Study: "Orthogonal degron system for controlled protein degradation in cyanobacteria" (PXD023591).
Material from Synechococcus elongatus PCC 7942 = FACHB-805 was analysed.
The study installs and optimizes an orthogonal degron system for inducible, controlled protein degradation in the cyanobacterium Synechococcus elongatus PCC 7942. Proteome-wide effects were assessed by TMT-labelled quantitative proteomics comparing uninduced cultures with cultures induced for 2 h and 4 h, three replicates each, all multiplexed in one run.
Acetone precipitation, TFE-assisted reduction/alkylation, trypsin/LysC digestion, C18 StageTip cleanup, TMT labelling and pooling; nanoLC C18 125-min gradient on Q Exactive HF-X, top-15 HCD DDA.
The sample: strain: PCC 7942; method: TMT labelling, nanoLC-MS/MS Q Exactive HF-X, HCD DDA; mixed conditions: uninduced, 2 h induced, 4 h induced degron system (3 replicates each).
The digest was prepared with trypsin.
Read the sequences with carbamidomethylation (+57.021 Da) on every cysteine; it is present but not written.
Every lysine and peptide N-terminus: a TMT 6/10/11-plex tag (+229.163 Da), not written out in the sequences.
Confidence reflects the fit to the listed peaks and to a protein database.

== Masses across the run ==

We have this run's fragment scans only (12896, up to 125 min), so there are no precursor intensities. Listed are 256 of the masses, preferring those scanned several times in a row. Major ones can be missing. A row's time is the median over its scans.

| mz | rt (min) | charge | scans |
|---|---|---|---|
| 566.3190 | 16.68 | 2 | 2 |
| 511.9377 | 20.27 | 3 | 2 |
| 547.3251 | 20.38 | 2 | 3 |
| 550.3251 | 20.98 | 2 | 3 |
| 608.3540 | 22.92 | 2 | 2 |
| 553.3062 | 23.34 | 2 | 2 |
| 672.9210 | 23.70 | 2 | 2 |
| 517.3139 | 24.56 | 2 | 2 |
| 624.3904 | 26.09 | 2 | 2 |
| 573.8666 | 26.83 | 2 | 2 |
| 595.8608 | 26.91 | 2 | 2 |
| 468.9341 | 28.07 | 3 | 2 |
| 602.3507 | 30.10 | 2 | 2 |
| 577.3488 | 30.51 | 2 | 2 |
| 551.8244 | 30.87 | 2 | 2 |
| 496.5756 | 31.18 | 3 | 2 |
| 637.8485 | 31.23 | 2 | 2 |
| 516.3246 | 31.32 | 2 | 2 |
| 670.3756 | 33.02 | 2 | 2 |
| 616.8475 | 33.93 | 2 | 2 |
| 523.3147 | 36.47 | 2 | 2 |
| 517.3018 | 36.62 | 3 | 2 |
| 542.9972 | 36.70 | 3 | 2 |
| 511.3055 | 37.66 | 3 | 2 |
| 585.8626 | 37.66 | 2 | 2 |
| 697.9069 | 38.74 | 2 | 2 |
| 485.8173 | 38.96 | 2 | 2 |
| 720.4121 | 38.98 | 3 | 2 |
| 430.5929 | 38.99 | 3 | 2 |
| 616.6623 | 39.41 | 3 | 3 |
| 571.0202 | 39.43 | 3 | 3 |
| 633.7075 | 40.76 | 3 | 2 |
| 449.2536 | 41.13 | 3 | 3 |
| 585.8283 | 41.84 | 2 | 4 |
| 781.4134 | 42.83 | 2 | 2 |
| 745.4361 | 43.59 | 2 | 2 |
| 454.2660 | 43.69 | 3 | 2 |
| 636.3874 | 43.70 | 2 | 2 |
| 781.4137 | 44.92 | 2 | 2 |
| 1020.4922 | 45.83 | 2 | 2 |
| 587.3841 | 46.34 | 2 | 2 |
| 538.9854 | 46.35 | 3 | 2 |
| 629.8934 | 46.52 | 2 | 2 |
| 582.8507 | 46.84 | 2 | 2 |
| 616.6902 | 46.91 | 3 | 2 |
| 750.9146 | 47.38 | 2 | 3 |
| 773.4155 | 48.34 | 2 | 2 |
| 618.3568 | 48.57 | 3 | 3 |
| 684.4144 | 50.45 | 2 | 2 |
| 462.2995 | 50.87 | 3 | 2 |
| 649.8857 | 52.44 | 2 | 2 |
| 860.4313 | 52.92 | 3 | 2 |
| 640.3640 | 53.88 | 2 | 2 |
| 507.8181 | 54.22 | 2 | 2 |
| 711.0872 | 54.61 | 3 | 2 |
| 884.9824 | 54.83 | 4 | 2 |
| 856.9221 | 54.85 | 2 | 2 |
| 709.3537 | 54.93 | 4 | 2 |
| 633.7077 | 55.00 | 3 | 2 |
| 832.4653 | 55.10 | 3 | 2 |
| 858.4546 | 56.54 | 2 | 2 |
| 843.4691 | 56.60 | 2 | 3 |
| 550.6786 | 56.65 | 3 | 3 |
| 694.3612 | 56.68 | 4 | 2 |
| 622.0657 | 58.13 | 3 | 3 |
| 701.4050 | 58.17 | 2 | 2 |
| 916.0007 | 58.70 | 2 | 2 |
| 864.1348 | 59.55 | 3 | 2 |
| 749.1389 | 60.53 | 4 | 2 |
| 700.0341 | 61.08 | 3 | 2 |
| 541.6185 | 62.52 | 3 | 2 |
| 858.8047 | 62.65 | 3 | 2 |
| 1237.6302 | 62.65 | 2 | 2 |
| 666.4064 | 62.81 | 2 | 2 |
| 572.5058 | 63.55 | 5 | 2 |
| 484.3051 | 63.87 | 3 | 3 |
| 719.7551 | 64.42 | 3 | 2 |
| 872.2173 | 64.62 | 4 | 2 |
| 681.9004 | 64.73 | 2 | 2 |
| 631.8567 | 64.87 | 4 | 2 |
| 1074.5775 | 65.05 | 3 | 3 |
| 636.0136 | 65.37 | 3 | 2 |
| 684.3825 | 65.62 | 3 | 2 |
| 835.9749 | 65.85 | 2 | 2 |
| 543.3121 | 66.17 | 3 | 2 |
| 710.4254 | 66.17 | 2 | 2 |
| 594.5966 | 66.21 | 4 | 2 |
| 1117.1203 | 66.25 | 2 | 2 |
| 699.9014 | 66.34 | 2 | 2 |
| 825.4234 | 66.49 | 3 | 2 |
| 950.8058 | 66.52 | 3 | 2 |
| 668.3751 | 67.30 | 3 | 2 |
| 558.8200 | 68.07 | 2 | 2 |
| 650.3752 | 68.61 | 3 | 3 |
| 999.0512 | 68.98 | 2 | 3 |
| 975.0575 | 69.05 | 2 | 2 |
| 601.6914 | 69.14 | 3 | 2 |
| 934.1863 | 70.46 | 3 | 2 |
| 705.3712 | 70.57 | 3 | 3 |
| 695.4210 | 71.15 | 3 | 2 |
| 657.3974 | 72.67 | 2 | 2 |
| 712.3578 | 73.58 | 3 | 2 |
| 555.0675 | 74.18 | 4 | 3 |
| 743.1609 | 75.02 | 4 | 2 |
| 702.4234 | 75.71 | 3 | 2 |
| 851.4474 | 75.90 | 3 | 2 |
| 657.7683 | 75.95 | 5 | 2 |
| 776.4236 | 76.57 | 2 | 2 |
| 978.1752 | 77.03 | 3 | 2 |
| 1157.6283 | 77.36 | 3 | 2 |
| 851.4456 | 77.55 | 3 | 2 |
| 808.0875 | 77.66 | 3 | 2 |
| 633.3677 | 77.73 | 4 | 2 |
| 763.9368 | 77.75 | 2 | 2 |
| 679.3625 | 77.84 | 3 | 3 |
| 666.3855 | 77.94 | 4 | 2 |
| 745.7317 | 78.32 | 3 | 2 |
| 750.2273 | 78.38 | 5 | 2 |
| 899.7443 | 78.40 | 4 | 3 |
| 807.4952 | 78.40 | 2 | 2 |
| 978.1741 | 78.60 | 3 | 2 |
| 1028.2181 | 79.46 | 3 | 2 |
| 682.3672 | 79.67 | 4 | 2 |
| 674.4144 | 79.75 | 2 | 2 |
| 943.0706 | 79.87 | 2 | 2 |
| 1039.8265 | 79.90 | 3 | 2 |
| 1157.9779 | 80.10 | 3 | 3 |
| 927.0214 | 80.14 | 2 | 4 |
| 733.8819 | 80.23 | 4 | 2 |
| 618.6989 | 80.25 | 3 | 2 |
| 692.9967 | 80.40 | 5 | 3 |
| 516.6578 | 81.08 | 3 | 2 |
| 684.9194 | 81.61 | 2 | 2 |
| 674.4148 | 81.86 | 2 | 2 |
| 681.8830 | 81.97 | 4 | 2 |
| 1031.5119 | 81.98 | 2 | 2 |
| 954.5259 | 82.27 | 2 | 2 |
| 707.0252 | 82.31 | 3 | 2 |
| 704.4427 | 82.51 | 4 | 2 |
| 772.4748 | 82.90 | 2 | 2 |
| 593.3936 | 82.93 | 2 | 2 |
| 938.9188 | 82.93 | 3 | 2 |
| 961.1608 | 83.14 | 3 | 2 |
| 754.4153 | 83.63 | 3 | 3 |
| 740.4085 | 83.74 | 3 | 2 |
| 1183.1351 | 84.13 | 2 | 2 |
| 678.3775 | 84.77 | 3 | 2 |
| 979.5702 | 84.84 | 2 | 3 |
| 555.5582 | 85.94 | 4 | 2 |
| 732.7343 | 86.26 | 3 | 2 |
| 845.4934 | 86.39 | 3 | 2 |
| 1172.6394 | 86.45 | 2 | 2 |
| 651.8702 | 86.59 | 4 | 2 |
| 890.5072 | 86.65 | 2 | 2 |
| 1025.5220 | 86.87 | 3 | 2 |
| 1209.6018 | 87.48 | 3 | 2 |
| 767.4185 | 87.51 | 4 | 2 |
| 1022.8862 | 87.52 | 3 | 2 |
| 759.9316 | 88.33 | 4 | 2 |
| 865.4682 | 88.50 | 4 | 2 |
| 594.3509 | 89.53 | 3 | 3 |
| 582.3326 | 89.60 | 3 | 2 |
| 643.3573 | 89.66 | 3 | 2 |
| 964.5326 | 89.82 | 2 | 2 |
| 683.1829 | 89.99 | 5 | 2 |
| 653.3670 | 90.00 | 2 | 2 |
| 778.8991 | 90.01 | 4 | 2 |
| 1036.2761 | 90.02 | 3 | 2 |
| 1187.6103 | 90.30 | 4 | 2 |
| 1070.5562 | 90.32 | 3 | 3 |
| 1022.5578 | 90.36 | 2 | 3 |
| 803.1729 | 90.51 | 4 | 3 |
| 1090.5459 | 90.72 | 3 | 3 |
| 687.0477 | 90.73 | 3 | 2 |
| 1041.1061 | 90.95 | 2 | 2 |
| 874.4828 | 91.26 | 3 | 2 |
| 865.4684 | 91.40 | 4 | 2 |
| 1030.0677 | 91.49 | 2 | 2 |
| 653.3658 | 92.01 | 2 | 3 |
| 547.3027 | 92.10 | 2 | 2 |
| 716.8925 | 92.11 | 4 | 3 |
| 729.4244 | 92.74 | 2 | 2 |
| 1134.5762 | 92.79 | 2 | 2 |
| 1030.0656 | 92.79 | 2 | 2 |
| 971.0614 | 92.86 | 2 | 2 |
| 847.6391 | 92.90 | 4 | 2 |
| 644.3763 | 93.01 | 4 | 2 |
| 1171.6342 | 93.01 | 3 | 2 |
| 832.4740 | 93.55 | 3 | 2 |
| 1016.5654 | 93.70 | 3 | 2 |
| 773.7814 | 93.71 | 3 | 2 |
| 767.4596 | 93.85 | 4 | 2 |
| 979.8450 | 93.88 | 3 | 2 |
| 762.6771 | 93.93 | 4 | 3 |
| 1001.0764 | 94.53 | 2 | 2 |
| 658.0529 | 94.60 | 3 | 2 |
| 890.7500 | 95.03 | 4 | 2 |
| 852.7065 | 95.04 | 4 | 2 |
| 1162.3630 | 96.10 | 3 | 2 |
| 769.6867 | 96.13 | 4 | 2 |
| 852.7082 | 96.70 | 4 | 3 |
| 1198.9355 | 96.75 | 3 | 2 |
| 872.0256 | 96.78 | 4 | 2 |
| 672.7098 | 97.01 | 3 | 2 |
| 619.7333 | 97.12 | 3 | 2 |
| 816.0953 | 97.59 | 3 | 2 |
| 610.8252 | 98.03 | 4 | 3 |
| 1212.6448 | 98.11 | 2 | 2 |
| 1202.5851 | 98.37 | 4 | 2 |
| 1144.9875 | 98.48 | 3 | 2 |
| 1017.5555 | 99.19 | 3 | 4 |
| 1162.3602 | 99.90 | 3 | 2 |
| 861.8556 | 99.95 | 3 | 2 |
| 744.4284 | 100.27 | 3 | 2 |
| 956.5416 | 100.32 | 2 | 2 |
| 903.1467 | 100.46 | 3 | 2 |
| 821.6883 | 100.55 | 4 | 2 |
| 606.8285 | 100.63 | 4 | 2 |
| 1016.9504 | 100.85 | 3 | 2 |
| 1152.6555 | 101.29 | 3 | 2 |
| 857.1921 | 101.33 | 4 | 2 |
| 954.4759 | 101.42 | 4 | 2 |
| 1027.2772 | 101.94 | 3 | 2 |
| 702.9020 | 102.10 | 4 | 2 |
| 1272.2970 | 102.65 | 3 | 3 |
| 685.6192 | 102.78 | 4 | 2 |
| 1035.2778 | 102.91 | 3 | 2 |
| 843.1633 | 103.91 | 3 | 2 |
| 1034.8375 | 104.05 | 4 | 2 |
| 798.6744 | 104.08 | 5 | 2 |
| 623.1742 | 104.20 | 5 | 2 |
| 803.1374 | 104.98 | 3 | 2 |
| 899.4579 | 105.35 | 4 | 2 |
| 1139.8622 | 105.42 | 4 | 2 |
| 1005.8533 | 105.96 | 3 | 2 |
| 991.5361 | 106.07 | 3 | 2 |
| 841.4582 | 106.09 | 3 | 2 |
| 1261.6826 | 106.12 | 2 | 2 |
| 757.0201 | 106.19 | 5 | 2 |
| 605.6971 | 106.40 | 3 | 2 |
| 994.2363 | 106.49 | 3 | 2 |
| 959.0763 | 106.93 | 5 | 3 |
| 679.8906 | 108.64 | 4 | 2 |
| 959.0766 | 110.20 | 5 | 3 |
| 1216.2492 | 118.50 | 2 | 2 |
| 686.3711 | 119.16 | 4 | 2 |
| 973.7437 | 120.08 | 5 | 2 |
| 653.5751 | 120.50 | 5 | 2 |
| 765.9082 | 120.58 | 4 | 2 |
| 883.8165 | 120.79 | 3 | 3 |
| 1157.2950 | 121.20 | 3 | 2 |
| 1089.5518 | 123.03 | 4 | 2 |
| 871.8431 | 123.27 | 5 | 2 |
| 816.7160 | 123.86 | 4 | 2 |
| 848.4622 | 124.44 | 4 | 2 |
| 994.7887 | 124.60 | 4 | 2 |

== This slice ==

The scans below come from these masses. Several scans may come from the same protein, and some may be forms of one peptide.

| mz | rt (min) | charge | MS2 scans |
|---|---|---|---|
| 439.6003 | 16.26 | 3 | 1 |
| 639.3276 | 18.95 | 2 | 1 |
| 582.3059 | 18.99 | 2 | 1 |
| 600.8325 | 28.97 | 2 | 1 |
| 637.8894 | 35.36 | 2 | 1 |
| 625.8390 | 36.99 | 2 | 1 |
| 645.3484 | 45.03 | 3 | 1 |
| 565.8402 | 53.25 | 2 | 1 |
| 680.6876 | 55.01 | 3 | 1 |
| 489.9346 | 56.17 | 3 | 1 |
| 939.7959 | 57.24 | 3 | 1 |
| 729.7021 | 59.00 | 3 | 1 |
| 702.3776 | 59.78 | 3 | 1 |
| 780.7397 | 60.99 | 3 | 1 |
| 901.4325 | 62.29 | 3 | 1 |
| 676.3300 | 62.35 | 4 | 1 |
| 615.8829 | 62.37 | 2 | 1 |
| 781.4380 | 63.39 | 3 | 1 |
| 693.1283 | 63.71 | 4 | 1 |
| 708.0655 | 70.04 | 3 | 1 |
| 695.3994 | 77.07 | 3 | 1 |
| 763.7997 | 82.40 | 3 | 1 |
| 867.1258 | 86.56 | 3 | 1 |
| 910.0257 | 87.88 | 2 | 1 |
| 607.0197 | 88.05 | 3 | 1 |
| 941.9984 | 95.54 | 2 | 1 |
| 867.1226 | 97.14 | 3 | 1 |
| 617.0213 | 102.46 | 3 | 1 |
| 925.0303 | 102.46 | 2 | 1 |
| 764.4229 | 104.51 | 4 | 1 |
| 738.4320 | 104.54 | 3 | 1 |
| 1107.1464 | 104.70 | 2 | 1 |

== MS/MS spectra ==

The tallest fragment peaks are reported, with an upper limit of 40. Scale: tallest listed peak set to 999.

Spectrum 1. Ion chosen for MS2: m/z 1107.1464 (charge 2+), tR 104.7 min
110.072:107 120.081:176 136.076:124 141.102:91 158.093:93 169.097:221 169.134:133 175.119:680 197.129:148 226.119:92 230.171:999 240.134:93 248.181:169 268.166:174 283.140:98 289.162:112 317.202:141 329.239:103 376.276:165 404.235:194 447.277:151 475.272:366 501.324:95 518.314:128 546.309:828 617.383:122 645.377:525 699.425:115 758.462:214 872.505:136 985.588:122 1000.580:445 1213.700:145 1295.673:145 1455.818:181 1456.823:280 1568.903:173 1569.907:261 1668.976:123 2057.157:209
Annotated peaks: 158.093: y1-NH3, 175.119: y1, 230.171: tag ion, 317.202: b1, 404.235: b2, 447.277: a3, 475.272: b3, 518.314: a4, 546.309: b4, 617.383: a5, 645.377: b5, 758.462: b6, 872.505: b8, 985.588: b9, 1000.580: y9, 1213.700: b11, 1455.818: y14, 1456.823: y14 M+1, 1568.903: y15, 1569.907: y15 M+1
Peptide: SSAAVLGGLIDIGNTVLLDR (prob. 0.99)

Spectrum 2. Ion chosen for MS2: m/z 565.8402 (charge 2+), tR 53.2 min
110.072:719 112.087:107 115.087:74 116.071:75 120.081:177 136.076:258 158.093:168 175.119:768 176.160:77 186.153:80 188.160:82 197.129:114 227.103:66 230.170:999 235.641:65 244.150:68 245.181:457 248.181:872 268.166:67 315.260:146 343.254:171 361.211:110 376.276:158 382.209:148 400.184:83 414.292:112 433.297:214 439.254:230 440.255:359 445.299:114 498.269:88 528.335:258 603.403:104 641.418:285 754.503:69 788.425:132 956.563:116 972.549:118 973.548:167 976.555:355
Annotated peaks: 112.087: Imm-R-NH3, 158.093: y1-NH3, 175.119: y1, 230.170: tag ion, 315.260: a1, 343.254: b1, 414.292: b2, 528.335: b3, 641.418: b4, 754.503: b5, 788.425: y7, 956.563: b7
Peptide: LANLISDR (prob. 0.99)

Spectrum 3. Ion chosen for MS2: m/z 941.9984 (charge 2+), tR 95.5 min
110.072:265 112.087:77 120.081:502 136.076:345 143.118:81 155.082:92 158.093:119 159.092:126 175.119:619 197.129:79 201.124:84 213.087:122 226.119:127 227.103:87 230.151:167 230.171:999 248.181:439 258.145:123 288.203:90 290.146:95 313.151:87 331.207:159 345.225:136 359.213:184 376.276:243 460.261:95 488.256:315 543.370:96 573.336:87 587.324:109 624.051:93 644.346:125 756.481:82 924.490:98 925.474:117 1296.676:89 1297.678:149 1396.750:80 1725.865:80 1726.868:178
Annotated peaks: 112.087: Imm-R-NH3, 120.081: Imm-F, 158.093: y1-NH3, 175.119: y1, 230.171: tag ion, 288.203: y2, 345.225: y3, 359.213: b1, 460.261: a2, 488.256: b2, 587.324: b3, 644.346: b4, 1296.676: y11
Peptide: EEVGPENFFLFGLR (prob. 0.99)

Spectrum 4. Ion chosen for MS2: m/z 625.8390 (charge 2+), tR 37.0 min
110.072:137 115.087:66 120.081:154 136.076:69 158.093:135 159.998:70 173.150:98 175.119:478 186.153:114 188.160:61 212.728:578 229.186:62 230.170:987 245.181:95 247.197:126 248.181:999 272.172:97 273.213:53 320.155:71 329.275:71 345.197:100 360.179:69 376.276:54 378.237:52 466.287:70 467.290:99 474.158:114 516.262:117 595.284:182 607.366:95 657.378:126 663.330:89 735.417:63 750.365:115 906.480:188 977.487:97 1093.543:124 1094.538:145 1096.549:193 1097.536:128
Annotated peaks: 120.081: Imm-F, 158.093: y1-NH3, 175.119: y1, 230.170: tag ion, 345.197: b1, 516.262: b3, 663.330: b4, 735.417: y6, 750.365: b5, 906.480: y8, 977.487: b7
Peptide: DGNFSVQVR (prob. 0.99)

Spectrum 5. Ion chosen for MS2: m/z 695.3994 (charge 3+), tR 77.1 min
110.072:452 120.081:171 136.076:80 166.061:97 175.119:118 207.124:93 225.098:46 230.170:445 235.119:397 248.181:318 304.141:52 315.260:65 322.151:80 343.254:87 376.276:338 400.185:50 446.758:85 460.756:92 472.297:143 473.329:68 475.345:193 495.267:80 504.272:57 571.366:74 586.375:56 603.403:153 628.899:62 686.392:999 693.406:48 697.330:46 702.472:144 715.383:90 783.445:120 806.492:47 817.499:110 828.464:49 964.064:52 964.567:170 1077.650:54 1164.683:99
Annotated peaks: 110.072: Imm-H, 120.081: Imm-F, 207.124: int(PH-CO), 225.098: int(HS), 230.170: tag ion, 235.119: int(PH), 304.141: int(PHS-H2O), 315.260: a1, 322.151: int(PHS), 343.254: b1, 376.276: y1, 460.756: b6^2+, 472.297: b2, 475.345: y2, 495.267: b7-H2O^2+, 504.272: b7^2+, 571.366: b3, 586.375: y3-NH3, 603.403: y3, 686.392: b4, 697.330: int(PHSLFD), 702.472: y4, 783.445: b5, 817.499: y5, 964.567: y6, 1077.650: y7, 1164.683: y8
Peptide: IEVDPHSLFDVQVK (prob. 0.99)

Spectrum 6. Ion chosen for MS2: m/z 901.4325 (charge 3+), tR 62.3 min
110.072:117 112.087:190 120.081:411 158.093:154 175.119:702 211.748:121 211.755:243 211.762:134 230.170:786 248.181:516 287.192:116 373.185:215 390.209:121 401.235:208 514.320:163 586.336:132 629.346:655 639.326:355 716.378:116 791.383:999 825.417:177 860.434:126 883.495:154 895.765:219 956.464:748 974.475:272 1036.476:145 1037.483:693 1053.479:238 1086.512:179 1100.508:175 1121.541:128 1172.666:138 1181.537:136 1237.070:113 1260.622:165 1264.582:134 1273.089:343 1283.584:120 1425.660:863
Annotated peaks: 112.087: Imm-R-NH3, 120.081: Imm-F, 158.093: y1-NH3, 175.119: y1, 230.170: tag ion, 287.192: b1, 373.185: y3-NH3, 390.209: y3, 401.235: b2, 514.320: b3, 629.346: b4, 639.326: b10^2+, 716.378: b5, 791.383: y6, 825.417: b13^2+, 860.434: b7, 895.765: precursor-NH3^3+, 956.464: b15^2+, 974.475: b8, 1036.476: b16^2+, 1037.483: y17^2+, 1053.479: y8, 1100.508: b17^2+, 1121.541: b9, 1181.537: y9, 1260.622: b10-NH3, 1425.660: y11
Peptide: GNLDSSGNFRPFQFDCQLNTR (prob. 0.99)

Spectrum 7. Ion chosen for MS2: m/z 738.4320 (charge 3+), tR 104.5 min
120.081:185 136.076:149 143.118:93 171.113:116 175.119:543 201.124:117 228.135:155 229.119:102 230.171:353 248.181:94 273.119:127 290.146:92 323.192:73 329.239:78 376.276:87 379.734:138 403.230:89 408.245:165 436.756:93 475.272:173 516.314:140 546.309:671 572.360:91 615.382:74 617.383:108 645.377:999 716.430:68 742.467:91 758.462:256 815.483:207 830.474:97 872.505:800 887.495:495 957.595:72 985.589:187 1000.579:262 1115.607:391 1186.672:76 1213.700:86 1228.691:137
The same neutral mass as scan 1, in a different charge state and at about the same time. Recurring here: that scan's b4, b5, b6, b8, b9, b11, y1 and y9.
Annotated peaks: 143.118: int(AV-CO), 171.113: int(AV), 175.119: y1, 201.124: int(TV), 228.135: int(LGG), 229.119: int(ID), 230.171: tag ion, 273.119: y2-NH3, 290.146: y2, 403.230: y3, 475.272: b3, 516.314: y4, 546.309: b4, 615.382: y5, 617.383: a5, 645.377: b5, 716.430: y6, 758.462: b6, 815.483: b7, 830.474: y7, 872.505: b8, 887.495: y8, 957.595: a9, 985.589: b9, 1000.579: y9, 1115.607: y10, 1213.700: b11, 1228.691: y11
Peptide: SSAAVLGGLIDIGNTVLLDR (prob. 0.99)

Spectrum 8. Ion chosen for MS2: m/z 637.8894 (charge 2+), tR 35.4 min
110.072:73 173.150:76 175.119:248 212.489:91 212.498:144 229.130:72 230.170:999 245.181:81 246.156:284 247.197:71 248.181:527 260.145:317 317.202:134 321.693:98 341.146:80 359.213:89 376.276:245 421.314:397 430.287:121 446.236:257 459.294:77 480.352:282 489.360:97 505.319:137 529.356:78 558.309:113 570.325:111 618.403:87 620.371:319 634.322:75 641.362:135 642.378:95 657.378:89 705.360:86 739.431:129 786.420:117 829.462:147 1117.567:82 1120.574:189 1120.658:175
Annotated peaks: 230.170: tag ion, 359.213: b1, 376.276: y1, 489.360: y2, 558.309: b3, 618.403: y3, 657.378: b4, 786.420: b5
Peptide: EQAVEIK (prob. 0.90)
Likely interfering peptide: AWM(ox)APQDQPHEK, 3+, precursor 638.00. Ions: 505.319: y2, 634.322: b3, 642.378: y3, 705.360: b4, 739.431: y4

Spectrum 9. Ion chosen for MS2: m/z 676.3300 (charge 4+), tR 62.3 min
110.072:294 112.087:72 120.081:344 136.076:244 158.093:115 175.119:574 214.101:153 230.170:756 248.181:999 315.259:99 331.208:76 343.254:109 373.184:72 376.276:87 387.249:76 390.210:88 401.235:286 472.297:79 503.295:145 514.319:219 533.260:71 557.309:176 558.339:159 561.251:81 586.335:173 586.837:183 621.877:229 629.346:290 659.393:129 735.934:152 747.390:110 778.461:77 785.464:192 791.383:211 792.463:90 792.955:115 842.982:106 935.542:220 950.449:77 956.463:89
Same neutral mass as scan 6, in a different charge state and at about the same time. Recurring here: scan 6's b2, b3, b4, b15^2+, y1, y3 and y6.
Annotated peaks: 112.087: Imm-R-NH3, 120.081: Imm-F, 158.093: y1-NH3, 175.119: y1, 230.170: tag ion, 373.184: y3-NH3, 390.210: y3, 401.235: b2, 503.295: y4, 514.319: b3, 629.346: b4, 791.383: y6, 950.449: y15^2+, 956.463: b15^2+
Peptide: GNLDSSGNFRPFQFDCQLNTR (prob. 0.90)

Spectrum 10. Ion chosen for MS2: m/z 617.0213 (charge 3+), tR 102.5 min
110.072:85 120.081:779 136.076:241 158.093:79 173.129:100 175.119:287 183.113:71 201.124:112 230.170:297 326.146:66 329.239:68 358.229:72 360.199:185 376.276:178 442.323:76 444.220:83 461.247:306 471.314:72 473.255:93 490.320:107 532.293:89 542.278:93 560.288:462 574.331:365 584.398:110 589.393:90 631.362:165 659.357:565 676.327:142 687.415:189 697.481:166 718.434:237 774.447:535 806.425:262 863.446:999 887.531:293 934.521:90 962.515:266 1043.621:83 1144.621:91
Annotated peaks: 120.081: Imm-F, 158.093: y1-NH3, 173.129: int(LS-CO), 175.119: y1, 183.113: int(LS-H2O), 201.124: int(LS), 230.170: tag ion, 360.199: y3, 444.220: y4-NH3, 461.247: y4, 473.255: b2, 532.293: a3, 542.278: b3-H2O, 560.288: b3, 574.331: y5, 631.362: a4, 659.357: b4, 687.415: y6, 774.447: y7, 806.425: b5, 863.446: b6, 887.531: y8, 934.521: a7, 962.515: b7, 1043.621: y10, 1144.621: b9-H2O
Peptide: ENSVFGVLSLLTGQR (prob. 0.99)

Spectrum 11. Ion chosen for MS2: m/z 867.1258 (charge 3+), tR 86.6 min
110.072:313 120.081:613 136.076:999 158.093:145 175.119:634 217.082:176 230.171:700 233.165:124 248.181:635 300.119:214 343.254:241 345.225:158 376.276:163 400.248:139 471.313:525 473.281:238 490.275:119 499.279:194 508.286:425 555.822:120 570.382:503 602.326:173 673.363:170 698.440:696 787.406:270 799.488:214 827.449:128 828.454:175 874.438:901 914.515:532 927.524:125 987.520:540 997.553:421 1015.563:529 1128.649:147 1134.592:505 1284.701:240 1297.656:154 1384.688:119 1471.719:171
Annotated peaks: 120.081: Imm-F, 136.076: Imm-Y, 158.093: y1-NH3, 175.119: y1, 217.082: int(TD), 230.171: tag ion, 343.254: b1, 345.225: y3, 471.313: b2, 473.281: y4, 570.382: b3, 602.326: y5, 673.363: y6, 698.440: b4, 787.406: y7, 799.488: b5, 874.438: y8, 914.515: b6, 987.520: y9, 997.553: b7-H2O, 1015.563: b7, 1128.649: b8, 1134.592: y10, 1284.701: b10-H2O, 1297.656: y11, 1384.688: y12, 1471.719: y13
Peptide: IQVQTDTLSSYFISNAEQGIR (prob. 0.99)

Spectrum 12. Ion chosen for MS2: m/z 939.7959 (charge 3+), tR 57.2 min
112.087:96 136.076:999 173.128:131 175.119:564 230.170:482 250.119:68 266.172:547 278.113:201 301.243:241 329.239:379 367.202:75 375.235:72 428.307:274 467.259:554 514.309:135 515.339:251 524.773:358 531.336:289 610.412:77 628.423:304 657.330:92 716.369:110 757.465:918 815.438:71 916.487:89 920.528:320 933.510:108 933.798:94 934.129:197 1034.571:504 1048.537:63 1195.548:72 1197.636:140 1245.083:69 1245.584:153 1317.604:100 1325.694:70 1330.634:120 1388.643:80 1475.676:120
Annotated peaks: 112.087: Imm-R-NH3, 136.076: Imm-Y, 175.119: y1, 230.170: tag ion, 250.119: int(YN-CO), 266.172: y4^2+, 278.113: int(YN), 301.243: a1, 329.239: b1, 367.202: y6^2+, 428.307: b2, 467.259: y8^2+, 514.309: y4-NH3, 515.339: b3, 524.773: y9^2+, 531.336: y4, 610.412: b4-H2O, 628.423: b4, 716.369: y6-NH3, 757.465: b5, 815.438: y7-NH3, 916.487: y8-NH3, 920.528: b6, 933.510: y8, 933.798: precursor-H2O^3+, 934.129: precursor-NH3^3+, 1034.571: b7, 1048.537: y9, 1195.548: y21^2+, 1197.636: b8, 1245.083: y22^2+, 1245.584: y22^2+ M+1, 1317.604: y12-NH3, 1325.694: b9, 1388.643: y13-NH3, 1475.676: y14-NH3
Peptide: VVSLEYNYQSAGNDDTVSDSLRR (prob. 0.99)

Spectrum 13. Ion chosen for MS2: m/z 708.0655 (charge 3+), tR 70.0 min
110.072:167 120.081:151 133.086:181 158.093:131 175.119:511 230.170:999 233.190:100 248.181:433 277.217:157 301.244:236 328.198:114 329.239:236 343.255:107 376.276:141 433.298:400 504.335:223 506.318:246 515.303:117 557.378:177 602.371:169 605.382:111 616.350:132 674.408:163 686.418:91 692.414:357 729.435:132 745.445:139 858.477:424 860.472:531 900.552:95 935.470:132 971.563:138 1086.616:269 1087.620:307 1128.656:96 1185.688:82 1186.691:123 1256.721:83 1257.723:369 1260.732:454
Annotated peaks: 230.170: tag ion, 343.255: b1, 376.276: y1, 433.298: y2, 504.335: y3, 506.318: b2, 605.382: y4, 674.408: b4, 692.414: y5, 745.445: b5, 860.472: b6
Peptide: IYPAADLSEQISTAGK (prob. 0.99)
Likely interfering peptide: VGETIEIVGLR, 2+, precursor 707.93. Ions: 175.119: y1, 515.303: b3, 557.378: y5, 616.350: b4, 686.418: y6, 729.435: b5, 858.477: b6, 900.552: y8, 971.563: b7, 1086.616: y10

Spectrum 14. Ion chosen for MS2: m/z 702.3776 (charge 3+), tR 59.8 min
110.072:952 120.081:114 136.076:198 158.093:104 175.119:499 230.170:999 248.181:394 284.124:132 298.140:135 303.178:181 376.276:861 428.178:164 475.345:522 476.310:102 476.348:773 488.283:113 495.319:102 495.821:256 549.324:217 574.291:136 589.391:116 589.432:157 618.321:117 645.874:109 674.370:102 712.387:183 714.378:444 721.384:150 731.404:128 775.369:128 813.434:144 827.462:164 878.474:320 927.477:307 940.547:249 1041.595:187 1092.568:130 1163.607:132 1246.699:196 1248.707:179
Annotated peaks: 110.072: Imm-H, 120.081: Imm-F, 136.076: Imm-Y, 158.093: y1-NH3, 175.119: y1, 230.170: tag ion, 298.140: int(PEA), 488.283: y4, 549.324: b3, 574.291: b8-H2O^2+, 712.387: b4, 714.378: y6, 813.434: b5, 827.462: y7, 927.477: b6, 940.547: y8, 1041.595: y9
Peptide: TFAYTNHTLLPEALER (prob. 0.99)

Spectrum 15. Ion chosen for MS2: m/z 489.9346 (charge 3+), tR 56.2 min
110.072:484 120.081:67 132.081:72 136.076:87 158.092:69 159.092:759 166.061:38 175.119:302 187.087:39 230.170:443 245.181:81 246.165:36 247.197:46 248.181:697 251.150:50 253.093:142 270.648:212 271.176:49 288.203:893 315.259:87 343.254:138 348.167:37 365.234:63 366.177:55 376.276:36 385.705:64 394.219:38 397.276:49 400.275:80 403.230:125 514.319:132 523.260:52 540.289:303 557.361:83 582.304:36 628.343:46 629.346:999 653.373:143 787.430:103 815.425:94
Annotated peaks: 110.072: Imm-H, 158.092: y1-NH3, 159.092: Imm-W, 175.119: y1, 230.170: tag ion, 251.150: int(IH), 253.093: int(HD), 270.648: y4^2+, 271.176: y2-NH3, 288.203: y2, 315.259: a1, 343.254: b1, 366.177: int(IHD), 400.275: b2, 403.230: y3, 514.319: b3, 523.260: y4-NH3, 540.289: y4, 629.346: b4, 653.373: y5, 787.430: a5, 815.425: b5
Peptide: IGNDWIHDLR (prob. 0.99)

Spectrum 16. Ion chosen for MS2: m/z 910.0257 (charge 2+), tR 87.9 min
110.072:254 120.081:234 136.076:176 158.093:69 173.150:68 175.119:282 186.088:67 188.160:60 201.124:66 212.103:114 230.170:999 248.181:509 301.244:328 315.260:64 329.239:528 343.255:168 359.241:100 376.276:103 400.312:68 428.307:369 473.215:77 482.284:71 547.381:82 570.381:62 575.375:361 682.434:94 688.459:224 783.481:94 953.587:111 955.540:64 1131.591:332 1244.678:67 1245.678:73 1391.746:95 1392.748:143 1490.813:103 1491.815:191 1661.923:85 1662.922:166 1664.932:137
Annotated peaks: 120.081: Imm-F, 158.093: y1-NH3, 175.119: y1, 186.088: int(GQ), 201.124: int(SL), 212.103: int(PN), 230.170: tag ion, 301.244: a1, 329.239: b1, 400.312: a2, 428.307: b2, 473.215: int(PNFN), 547.381: a3, 575.375: b3, 688.459: b4, 1131.591: y10, 1244.678: y11, 1245.678: y11 M+1, 1391.746: y12, 1392.748: y12 M+1, 1490.813: y13
Peptide: VVFLPNFNVSLGQR (prob. 0.90)

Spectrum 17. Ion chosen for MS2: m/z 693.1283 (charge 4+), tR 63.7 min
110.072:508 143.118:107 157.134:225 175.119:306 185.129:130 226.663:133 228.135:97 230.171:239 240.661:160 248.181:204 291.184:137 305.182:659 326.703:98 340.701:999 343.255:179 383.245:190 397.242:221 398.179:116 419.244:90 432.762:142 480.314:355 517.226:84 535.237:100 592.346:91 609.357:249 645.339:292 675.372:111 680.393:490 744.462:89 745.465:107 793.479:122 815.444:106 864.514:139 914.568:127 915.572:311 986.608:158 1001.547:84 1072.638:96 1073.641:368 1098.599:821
Annotated peaks: 110.072: Imm-H, 157.134: int(AI-CO), 175.119: y1, 185.129: int(AI), 228.135: int(VQ), 230.171: tag ion, 240.661: b2^2+, 305.182: b3^2+, 340.701: b4^2+, 343.255: b1, 397.242: b5^2+, 419.244: y3, 432.762: b6^2+, 480.314: b2, 609.357: b3, 645.339: y5, 680.393: b4, 793.479: b5, 815.444: y7, 864.514: b6, 1001.547: y9, 1073.641: b8-H2O, 1098.599: y10
Peptide: LHEAIAVQLNDTHPSVAVPELMR (prob. 0.99)

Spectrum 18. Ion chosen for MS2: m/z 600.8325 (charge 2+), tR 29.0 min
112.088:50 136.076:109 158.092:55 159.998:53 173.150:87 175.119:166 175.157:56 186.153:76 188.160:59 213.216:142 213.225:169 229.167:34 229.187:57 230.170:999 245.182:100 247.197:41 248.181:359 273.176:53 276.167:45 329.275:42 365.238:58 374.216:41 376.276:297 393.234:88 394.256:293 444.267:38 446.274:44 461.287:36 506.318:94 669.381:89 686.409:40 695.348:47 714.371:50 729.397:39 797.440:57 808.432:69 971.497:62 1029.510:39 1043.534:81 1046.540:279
Annotated peaks: 112.088: Imm-R-NH3, 136.076: Imm-Y, 158.092: y1-NH3, 175.119: y1, 230.170: tag ion, 276.167: y2, 365.238: a1, 393.234: b1, 506.318: b2, 669.381: b3, 695.348: y5, 797.440: b4, 808.432: y6
Peptide: YIYQQTR (prob. 0.99)

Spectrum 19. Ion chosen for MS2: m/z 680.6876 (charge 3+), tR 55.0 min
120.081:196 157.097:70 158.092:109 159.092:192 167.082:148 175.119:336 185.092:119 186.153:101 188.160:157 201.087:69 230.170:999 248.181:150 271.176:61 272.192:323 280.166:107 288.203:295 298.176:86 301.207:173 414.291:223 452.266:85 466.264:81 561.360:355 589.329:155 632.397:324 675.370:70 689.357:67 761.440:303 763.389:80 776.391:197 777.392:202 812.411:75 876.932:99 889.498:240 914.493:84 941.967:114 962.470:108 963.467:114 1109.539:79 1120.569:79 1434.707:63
Annotated peaks: 120.081: Imm-F, 158.092: y1-NH3, 159.092: Imm-W, 175.119: y1, 230.170: tag ion, 271.176: y2-NH3, 288.203: y2, 466.264: b6^2+, 589.329: b3-NH3, 689.357: y6, 776.391: y7, 812.411: b12^2+, 876.932: b13^2+, 914.493: b6-NH3, 962.470: y8, 963.467: y8 M+1, 1109.539: y9, 1434.707: y12
Peptide: GYRPVEFWSSNAELR (prob. 0.99)

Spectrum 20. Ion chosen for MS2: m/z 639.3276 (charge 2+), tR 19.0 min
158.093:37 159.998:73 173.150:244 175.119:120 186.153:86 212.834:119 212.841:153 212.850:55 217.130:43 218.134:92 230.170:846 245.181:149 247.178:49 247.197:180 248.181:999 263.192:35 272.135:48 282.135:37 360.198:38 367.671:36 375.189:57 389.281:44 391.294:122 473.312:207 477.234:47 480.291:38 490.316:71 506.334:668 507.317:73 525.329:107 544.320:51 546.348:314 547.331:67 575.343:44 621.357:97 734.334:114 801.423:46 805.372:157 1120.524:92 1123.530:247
Annotated peaks: 158.093: y1-NH3, 175.119: y1, 230.170: tag ion, 272.135: y2-NH3, 360.198: y3, 477.234: b2, 544.320: y5, 734.334: b4, 801.423: y7, 805.372: b5
Peptide: SCQEALANR (prob. 0.90)

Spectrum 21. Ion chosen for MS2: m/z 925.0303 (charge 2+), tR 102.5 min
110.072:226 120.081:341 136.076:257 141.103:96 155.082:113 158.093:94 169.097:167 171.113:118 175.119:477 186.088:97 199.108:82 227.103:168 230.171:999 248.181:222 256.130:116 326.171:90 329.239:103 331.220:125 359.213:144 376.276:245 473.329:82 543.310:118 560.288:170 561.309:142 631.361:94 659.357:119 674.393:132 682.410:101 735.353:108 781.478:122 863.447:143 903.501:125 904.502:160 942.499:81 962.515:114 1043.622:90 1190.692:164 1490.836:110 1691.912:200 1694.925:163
The same neutral mass as scan 10, at another charge and at about the same time. Recurring here: that scan's b3, b4, b6, b7, y1 and y10.
Annotated peaks: 120.081: Imm-F, 158.093: y1-NH3, 175.119: y1, 230.171: tag ion, 331.220: a1, 359.213: b1, 560.288: b3, 631.361: a4, 659.357: b4, 863.447: b6, 962.515: b7, 1043.622: y10, 1190.692: y11, 1490.836: y14
Peptide: ENSVFGVLSLLTGQR (prob. 0.99)

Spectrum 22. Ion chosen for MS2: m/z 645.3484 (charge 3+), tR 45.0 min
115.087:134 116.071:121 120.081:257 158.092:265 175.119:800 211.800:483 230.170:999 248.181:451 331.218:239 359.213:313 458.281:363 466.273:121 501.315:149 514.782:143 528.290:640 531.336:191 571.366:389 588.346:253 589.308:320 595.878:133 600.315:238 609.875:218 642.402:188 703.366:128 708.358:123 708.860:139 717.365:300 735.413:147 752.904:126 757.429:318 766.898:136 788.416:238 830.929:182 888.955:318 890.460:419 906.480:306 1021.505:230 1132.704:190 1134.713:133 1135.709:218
Relative to scan 4, this peptide measures about 683.36 Da heavier. Recurring here: scan 4's y1, y6 and y8.
Annotated peaks: 120.081: Imm-F, 158.092: y1-NH3, 175.119: y1, 230.170: tag ion, 331.218: a1, 359.213: b1, 458.281: b2, 501.315: y4, 514.782: b7^2+, 571.366: b3, 588.346: y5, 589.308: y10^2+, 600.315: b9^2+, 642.402: b4, 708.358: b11-H2O^2+, 708.860: b11-H2O^2+ M+1, 717.365: b11^2+, 735.413: y6, 757.429: b5, 766.898: b12^2+, 788.416: y14^2+, 830.929: b13^2+, 906.480: y8, 1021.505: y9
Peptide: EVIADRDGNFSVQVR (prob. 0.99)

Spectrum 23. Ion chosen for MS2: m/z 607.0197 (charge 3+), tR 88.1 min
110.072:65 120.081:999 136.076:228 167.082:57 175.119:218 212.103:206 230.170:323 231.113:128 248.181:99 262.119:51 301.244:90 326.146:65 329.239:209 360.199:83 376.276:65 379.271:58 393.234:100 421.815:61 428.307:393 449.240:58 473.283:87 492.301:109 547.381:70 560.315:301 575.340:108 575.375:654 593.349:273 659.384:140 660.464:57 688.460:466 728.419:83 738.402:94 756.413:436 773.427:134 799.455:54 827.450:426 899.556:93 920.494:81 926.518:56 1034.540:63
Same neutral mass as scan 16, at another charge and at about the same time. The peaks in common include scan 16's b1, b2, b3, b4 and y1.
Annotated peaks: 120.081: Imm-F, 175.119: y1, 212.103: int(PN), 230.170: tag ion, 262.119: int(NF), 301.244: a1, 329.239: b1, 360.199: y3, 428.307: b2, 473.283: y4, 547.381: a3, 560.315: y5, 575.375: b3, 659.384: y6, 660.464: a4, 688.460: b4, 773.427: y7, 899.556: b6, 920.494: y8, 1034.540: y9
Peptide: VVFLPNFNVSLGQR (prob. 0.99)

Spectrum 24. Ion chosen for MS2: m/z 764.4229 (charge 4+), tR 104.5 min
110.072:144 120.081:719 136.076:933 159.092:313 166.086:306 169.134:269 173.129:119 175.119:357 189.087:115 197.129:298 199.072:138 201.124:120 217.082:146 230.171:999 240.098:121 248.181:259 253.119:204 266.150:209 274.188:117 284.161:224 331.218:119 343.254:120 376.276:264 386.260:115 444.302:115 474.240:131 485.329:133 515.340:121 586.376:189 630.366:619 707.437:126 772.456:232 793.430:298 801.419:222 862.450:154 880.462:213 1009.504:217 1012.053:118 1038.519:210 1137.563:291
Annotated peaks: 120.081: Imm-F, 136.076: Imm-Y, 159.092: Imm-W, 166.086: y1, 169.134: int(PV-CO), 173.129: int(SL-CO), 189.087: int(ST), 197.129: int(PV), 199.072: int(SE-H2O), 201.124: int(SL), 217.082: int(SE), 230.171: tag ion, 253.119: y2, 266.150: int(PVS-H2O), 284.161: int(PVS), 331.218: b1, 444.302: b2, 515.340: b3, 586.376: int(EVK), 630.366: b4, 772.456: int(WEVK), 793.430: b5, 862.450: b6-H2O, 880.462: b6, 1009.504: b7, 1137.563: b8
Peptide: TIADYSEQIWEVKPVPVSLSTSF (prob. 0.90)

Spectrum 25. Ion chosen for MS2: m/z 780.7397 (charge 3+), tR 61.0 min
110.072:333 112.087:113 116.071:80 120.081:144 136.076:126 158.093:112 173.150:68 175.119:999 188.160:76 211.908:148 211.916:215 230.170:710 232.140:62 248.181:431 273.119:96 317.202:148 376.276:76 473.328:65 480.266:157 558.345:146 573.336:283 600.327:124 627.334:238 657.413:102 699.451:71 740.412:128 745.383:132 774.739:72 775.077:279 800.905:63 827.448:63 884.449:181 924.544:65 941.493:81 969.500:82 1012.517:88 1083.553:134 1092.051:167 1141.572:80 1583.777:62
Annotated peaks: 112.087: Imm-R-NH3, 120.081: Imm-F, 136.076: Imm-Y, 158.093: y1-NH3, 175.119: y1, 230.170: tag ion, 273.119: y2-NH3, 317.202: b1, 480.266: b2, 573.336: y5, 600.327: y11^2+, 627.334: b3, 740.412: b4, 745.383: y7, 774.739: precursor-H2O^3+, 800.905: y15^2+, 827.448: b5, 884.449: b14^2+, 941.493: b6, 969.500: b16^2+, 1083.553: b18^2+, 1141.572: b8, 1583.777: y15-NH3
Peptide: SYFISNAEQGLRGDAVLDR (prob. 0.99)

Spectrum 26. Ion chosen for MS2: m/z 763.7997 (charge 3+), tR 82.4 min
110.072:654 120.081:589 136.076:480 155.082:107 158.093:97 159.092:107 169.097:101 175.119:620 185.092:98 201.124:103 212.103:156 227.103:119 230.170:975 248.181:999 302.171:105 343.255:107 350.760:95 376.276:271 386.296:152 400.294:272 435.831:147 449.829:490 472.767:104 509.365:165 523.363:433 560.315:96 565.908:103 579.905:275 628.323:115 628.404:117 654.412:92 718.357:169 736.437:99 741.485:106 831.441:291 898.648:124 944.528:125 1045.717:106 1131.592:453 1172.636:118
Compared with scan 23, this peptide measures about 470.34 Da heavier. Shared peaks include scan 23's y1 and y5. Moved by the same mass: that scan's b2 to 898.648 (b4 here), b3 to 1045.717 (b5 here).
Annotated peaks: 120.081: Imm-F, 158.093: y1-NH3, 175.119: y1, 230.170: tag ion, 343.255: b1, 350.760: b2^2+, 400.294: b3^2+, 449.829: b4^2+, 523.363: b5^2+, 560.315: y5, 579.905: b6^2+, 898.648: b4, 1045.717: b5, 1131.592: y10
Peptide: LKVVFLPNFNVSLGQR (prob. 0.99)

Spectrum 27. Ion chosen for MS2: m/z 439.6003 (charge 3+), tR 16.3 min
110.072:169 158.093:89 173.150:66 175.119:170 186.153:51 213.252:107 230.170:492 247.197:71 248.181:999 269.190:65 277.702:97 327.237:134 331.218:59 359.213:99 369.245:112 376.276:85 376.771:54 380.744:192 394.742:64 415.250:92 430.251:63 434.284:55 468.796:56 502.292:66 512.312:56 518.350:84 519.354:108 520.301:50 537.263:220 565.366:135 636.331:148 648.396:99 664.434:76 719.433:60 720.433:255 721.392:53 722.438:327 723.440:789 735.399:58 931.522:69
Annotated peaks: 158.093: y1-NH3, 175.119: y1, 230.170: tag ion, 434.284: b6^2+, 468.796: b7-H2O^2+, 512.312: b8-H2O^2+, 537.263: y5, 565.366: b3-NH3, 636.331: y6, 664.434: b4-NH3, 735.399: y7, 931.522: y9
Peptide: RPVVVSSSTR (prob. 0.99)

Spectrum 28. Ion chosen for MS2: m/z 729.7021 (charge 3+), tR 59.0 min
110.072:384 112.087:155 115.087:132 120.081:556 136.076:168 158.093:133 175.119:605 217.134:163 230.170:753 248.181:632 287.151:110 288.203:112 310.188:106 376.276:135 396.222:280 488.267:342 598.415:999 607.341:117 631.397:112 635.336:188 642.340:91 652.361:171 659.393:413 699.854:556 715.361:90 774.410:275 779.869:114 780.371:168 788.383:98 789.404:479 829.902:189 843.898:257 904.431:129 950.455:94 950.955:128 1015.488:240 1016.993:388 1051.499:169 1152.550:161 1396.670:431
Annotated peaks: 112.087: Imm-R-NH3, 120.081: Imm-F, 158.093: y1-NH3, 175.119: y1, 230.170: tag ion, 288.203: y2, 396.222: b5^2+, 488.267: b3, 607.341: a4, 635.336: b4, 642.340: b9^2+, 699.854: b10^2+, 774.410: b5-NH3, 779.869: b11^2+, 780.371: b11^2+ M+1, 789.404: y6, 843.898: b12^2+, 904.431: y7, 950.455: b14^2+, 950.955: b14^2+ M+1, 1051.499: y8, 1152.550: y9, 1396.670: y11
Peptide: SGNFRPFTFDCQVNLR (prob. 0.99)

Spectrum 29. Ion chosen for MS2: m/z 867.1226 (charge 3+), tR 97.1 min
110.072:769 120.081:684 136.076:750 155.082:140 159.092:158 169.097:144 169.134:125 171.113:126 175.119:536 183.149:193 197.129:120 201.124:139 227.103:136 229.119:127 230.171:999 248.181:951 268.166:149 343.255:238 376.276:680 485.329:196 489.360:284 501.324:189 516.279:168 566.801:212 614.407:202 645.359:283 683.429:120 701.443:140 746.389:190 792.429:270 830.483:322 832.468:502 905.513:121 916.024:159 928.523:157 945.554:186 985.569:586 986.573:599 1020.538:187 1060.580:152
Annotated peaks: 120.081: Imm-F, 136.076: Imm-Y, 175.119: y1, 230.171: tag ion, 268.166: int(PAV), 343.255: b1, 485.329: b3, 645.359: b4, 792.429: b5, 832.468: y8, 905.513: b6, 928.523: y9-NH3, 945.554: y9, 1020.538: b7, 1060.580: y10
Peptide: LAACFLDSM(ox)ATLDIPAVGYGIR (prob. 0.90)

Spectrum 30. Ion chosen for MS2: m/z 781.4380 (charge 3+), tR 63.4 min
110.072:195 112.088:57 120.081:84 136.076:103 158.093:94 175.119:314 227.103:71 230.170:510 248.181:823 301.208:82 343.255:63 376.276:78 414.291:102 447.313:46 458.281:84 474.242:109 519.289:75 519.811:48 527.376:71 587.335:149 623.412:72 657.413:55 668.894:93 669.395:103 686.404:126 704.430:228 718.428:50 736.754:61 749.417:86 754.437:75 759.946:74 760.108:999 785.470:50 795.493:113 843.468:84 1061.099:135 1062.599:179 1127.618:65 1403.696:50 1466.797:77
Annotated peaks: 112.088: Imm-R-NH3, 158.093: y1-NH3, 175.119: y1, 230.170: tag ion, 301.208: b1, 414.291: b2, 519.289: y5, 519.811: b7^2+, 527.376: b3, 668.894: b10^2+, 669.395: b10^2+ M+1, 718.428: b11^2+, 760.108: precursor-CH4SO^3+, 795.493: b5-NH3, 843.468: y8-CH4SO, 1127.618: y11-CH4SO, 1466.797: y14-CH4SO
Peptide: ALIERPELANVM(ox)LQGLSSR (prob. 0.90)

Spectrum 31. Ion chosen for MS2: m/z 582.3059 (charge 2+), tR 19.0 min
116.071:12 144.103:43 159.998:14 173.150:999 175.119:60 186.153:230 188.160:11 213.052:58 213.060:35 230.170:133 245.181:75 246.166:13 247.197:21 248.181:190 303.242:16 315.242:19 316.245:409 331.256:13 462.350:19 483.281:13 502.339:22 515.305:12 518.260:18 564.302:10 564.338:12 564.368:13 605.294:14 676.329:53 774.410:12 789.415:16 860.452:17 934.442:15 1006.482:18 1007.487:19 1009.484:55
Annotated peaks: 175.119: y1, 230.170: tag ion, 518.260: b2, 605.294: b3, 676.329: b4, 774.410: y7, 789.415: b5, 860.452: b6
Peptide: CQSALAER (prob. 0.90)

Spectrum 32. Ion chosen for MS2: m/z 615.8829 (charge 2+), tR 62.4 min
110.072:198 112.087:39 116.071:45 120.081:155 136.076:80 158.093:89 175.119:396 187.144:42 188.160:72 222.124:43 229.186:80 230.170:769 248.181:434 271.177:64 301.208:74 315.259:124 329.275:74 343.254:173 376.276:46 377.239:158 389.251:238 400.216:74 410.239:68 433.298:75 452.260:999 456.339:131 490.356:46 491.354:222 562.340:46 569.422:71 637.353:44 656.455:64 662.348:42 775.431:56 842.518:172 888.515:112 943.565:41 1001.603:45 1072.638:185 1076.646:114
Annotated peaks: 112.087: Imm-R-NH3, 158.093: y1-NH3, 175.119: y1, 230.170: tag ion, 271.177: y2-NH3, 315.259: a1, 343.254: b1, 389.251: y3, 456.339: b2, 569.422: b3, 656.455: b4, 662.348: y6, 775.431: y7, 842.518: b6, 888.515: y8, 943.565: b7
Peptide: ILLSADTLR (prob. 0.99)

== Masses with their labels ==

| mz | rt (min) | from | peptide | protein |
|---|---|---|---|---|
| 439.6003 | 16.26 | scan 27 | RPVVVSSSTR | Uncharacterized protein (Q31R65) |
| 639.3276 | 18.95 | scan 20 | SCQEALANR | Uncharacterized protein (Q31R65) |
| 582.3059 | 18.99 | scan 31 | CQSALAER | Uncharacterized protein (Q31R65) |
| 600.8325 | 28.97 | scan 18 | YIYQQTR | Alpha-1,4 glucan phosphorylase (Q31RP3) |
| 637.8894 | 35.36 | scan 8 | EQAVEIK | Alpha-1,4 glucan phosphorylase (Q31RP3) |
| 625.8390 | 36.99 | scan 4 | DGNFSVQVR | Uncharacterized protein (Q31R65) |
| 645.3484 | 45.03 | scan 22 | EVIADRDGNFSVQVR | Uncharacterized protein (Q31R65) |
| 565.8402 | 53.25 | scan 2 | LANLISDR | Alpha-1,4 glucan phosphorylase (Q31RP3) |
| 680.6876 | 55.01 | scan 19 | GYRPVEFWSSNAELR | Alpha-1,4 glucan phosphorylase (Q31RP3) |
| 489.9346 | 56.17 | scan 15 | IGNDWIHDLR | Alpha-1,4 glucan phosphorylase (Q31RP3) |
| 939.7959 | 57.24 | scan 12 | VVSLEYNYQSAGNDDTVSDSLRR | Uncharacterized protein (Q31R65) |
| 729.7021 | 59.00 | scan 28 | SGNFRPFTFDCQVNLR | Uncharacterized protein (Q31R65) |
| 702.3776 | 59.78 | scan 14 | TFAYTNHTLLPEALER | Alpha-1,4 glucan phosphorylase (Q31RP3) |
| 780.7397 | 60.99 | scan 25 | SYFISNAEQGLRGDAVLDR | Uncharacterized protein (Q31R65) |
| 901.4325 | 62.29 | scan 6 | GNLDSSGNFRPFQFDCQLNTR | Uncharacterized protein (Q31R65) |
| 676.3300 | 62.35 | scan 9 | GNLDSSGNFRPFQFDCQLNTR | Uncharacterized protein (Q31R65) |
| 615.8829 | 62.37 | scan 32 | ILLSADTLR | Uncharacterized protein (Q31R65) |
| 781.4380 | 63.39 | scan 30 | ALIERPELANVM(ox)LQGLSSR | ntcA |
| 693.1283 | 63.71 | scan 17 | LHEAIAVQLNDTHPSVAVPELMR | Alpha-1,4 glucan phosphorylase (Q31RP3) |
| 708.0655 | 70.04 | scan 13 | IYPAADLSEQISTAGK | Alpha-1,4 glucan phosphorylase (Q31RP3) |
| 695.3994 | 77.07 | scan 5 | IEVDPHSLFDVQVK | Alpha-1,4 glucan phosphorylase (Q31RP3) |
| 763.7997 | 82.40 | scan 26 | LKVVFLPNFNVSLGQR | Alpha-1,4 glucan phosphorylase (Q31RP3) |
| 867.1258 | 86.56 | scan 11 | IQVQTDTLSSYFISNAEQGIR | Uncharacterized protein (Q31R65) |
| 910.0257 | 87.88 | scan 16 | VVFLPNFNVSLGQR | Alpha-1,4 glucan phosphorylase (Q31RP3) |
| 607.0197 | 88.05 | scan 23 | VVFLPNFNVSLGQR | Alpha-1,4 glucan phosphorylase (Q31RP3) |
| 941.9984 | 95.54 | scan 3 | EEVGPENFFLFGLR | Alpha-1,4 glucan phosphorylase (Q31RP3) |
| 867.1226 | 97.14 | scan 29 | LAACFLDSM(ox)ATLDIPAVGYGIR | Alpha-1,4 glucan phosphorylase (Q31RP3) |
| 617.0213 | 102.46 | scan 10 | ENSVFGVLSLLTGQR | ntcA |
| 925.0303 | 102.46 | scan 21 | ENSVFGVLSLLTGQR | ntcA |
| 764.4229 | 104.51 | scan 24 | TIADYSEQIWEVKPVPVSLSTSF | Alpha-1,4 glucan phosphorylase (Q31RP3) |
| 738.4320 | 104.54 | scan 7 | SSAAVLGGLIDIGNTVLLDR | Uncharacterized protein (Q31R65) |
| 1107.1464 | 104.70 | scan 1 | SSAAVLGGLIDIGNTVLLDR | Uncharacterized protein (Q31R65) |

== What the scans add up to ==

- Scans 1, 4, 6, 7, 9, 11, 12, 20, 22, 25, 27, 28, 31 and 32: 12 peptides of Uncharacterized protein (Synpcc7942_0422, Q31R65). These scans cover residues 40-47, 52-72, 75-95, 99-130, 135-143, 163-178, 227-245 and 313-357 of its 380 residues.
- Scans 2, 3, 5, 8, 13, 14, 15, 16, 17, 18, 19, 23, 24, 26 and 29: 14 peptides of Alpha-1,4 glucan phosphorylase (Synpcc7942_0244, Q31RP3). These scans cover residues 148-169, 204-210, 335-357, 377-392, 505-522, 554-574, 646-677, 707-720, 731-745 and 822-844 of its 844 residues.
- Scans 10, 21 and 30: 2 peptides of Global nitrogen regulator (ntcA, P29283). These scans cover residues 70-84 and 110-128 of its 222 residues.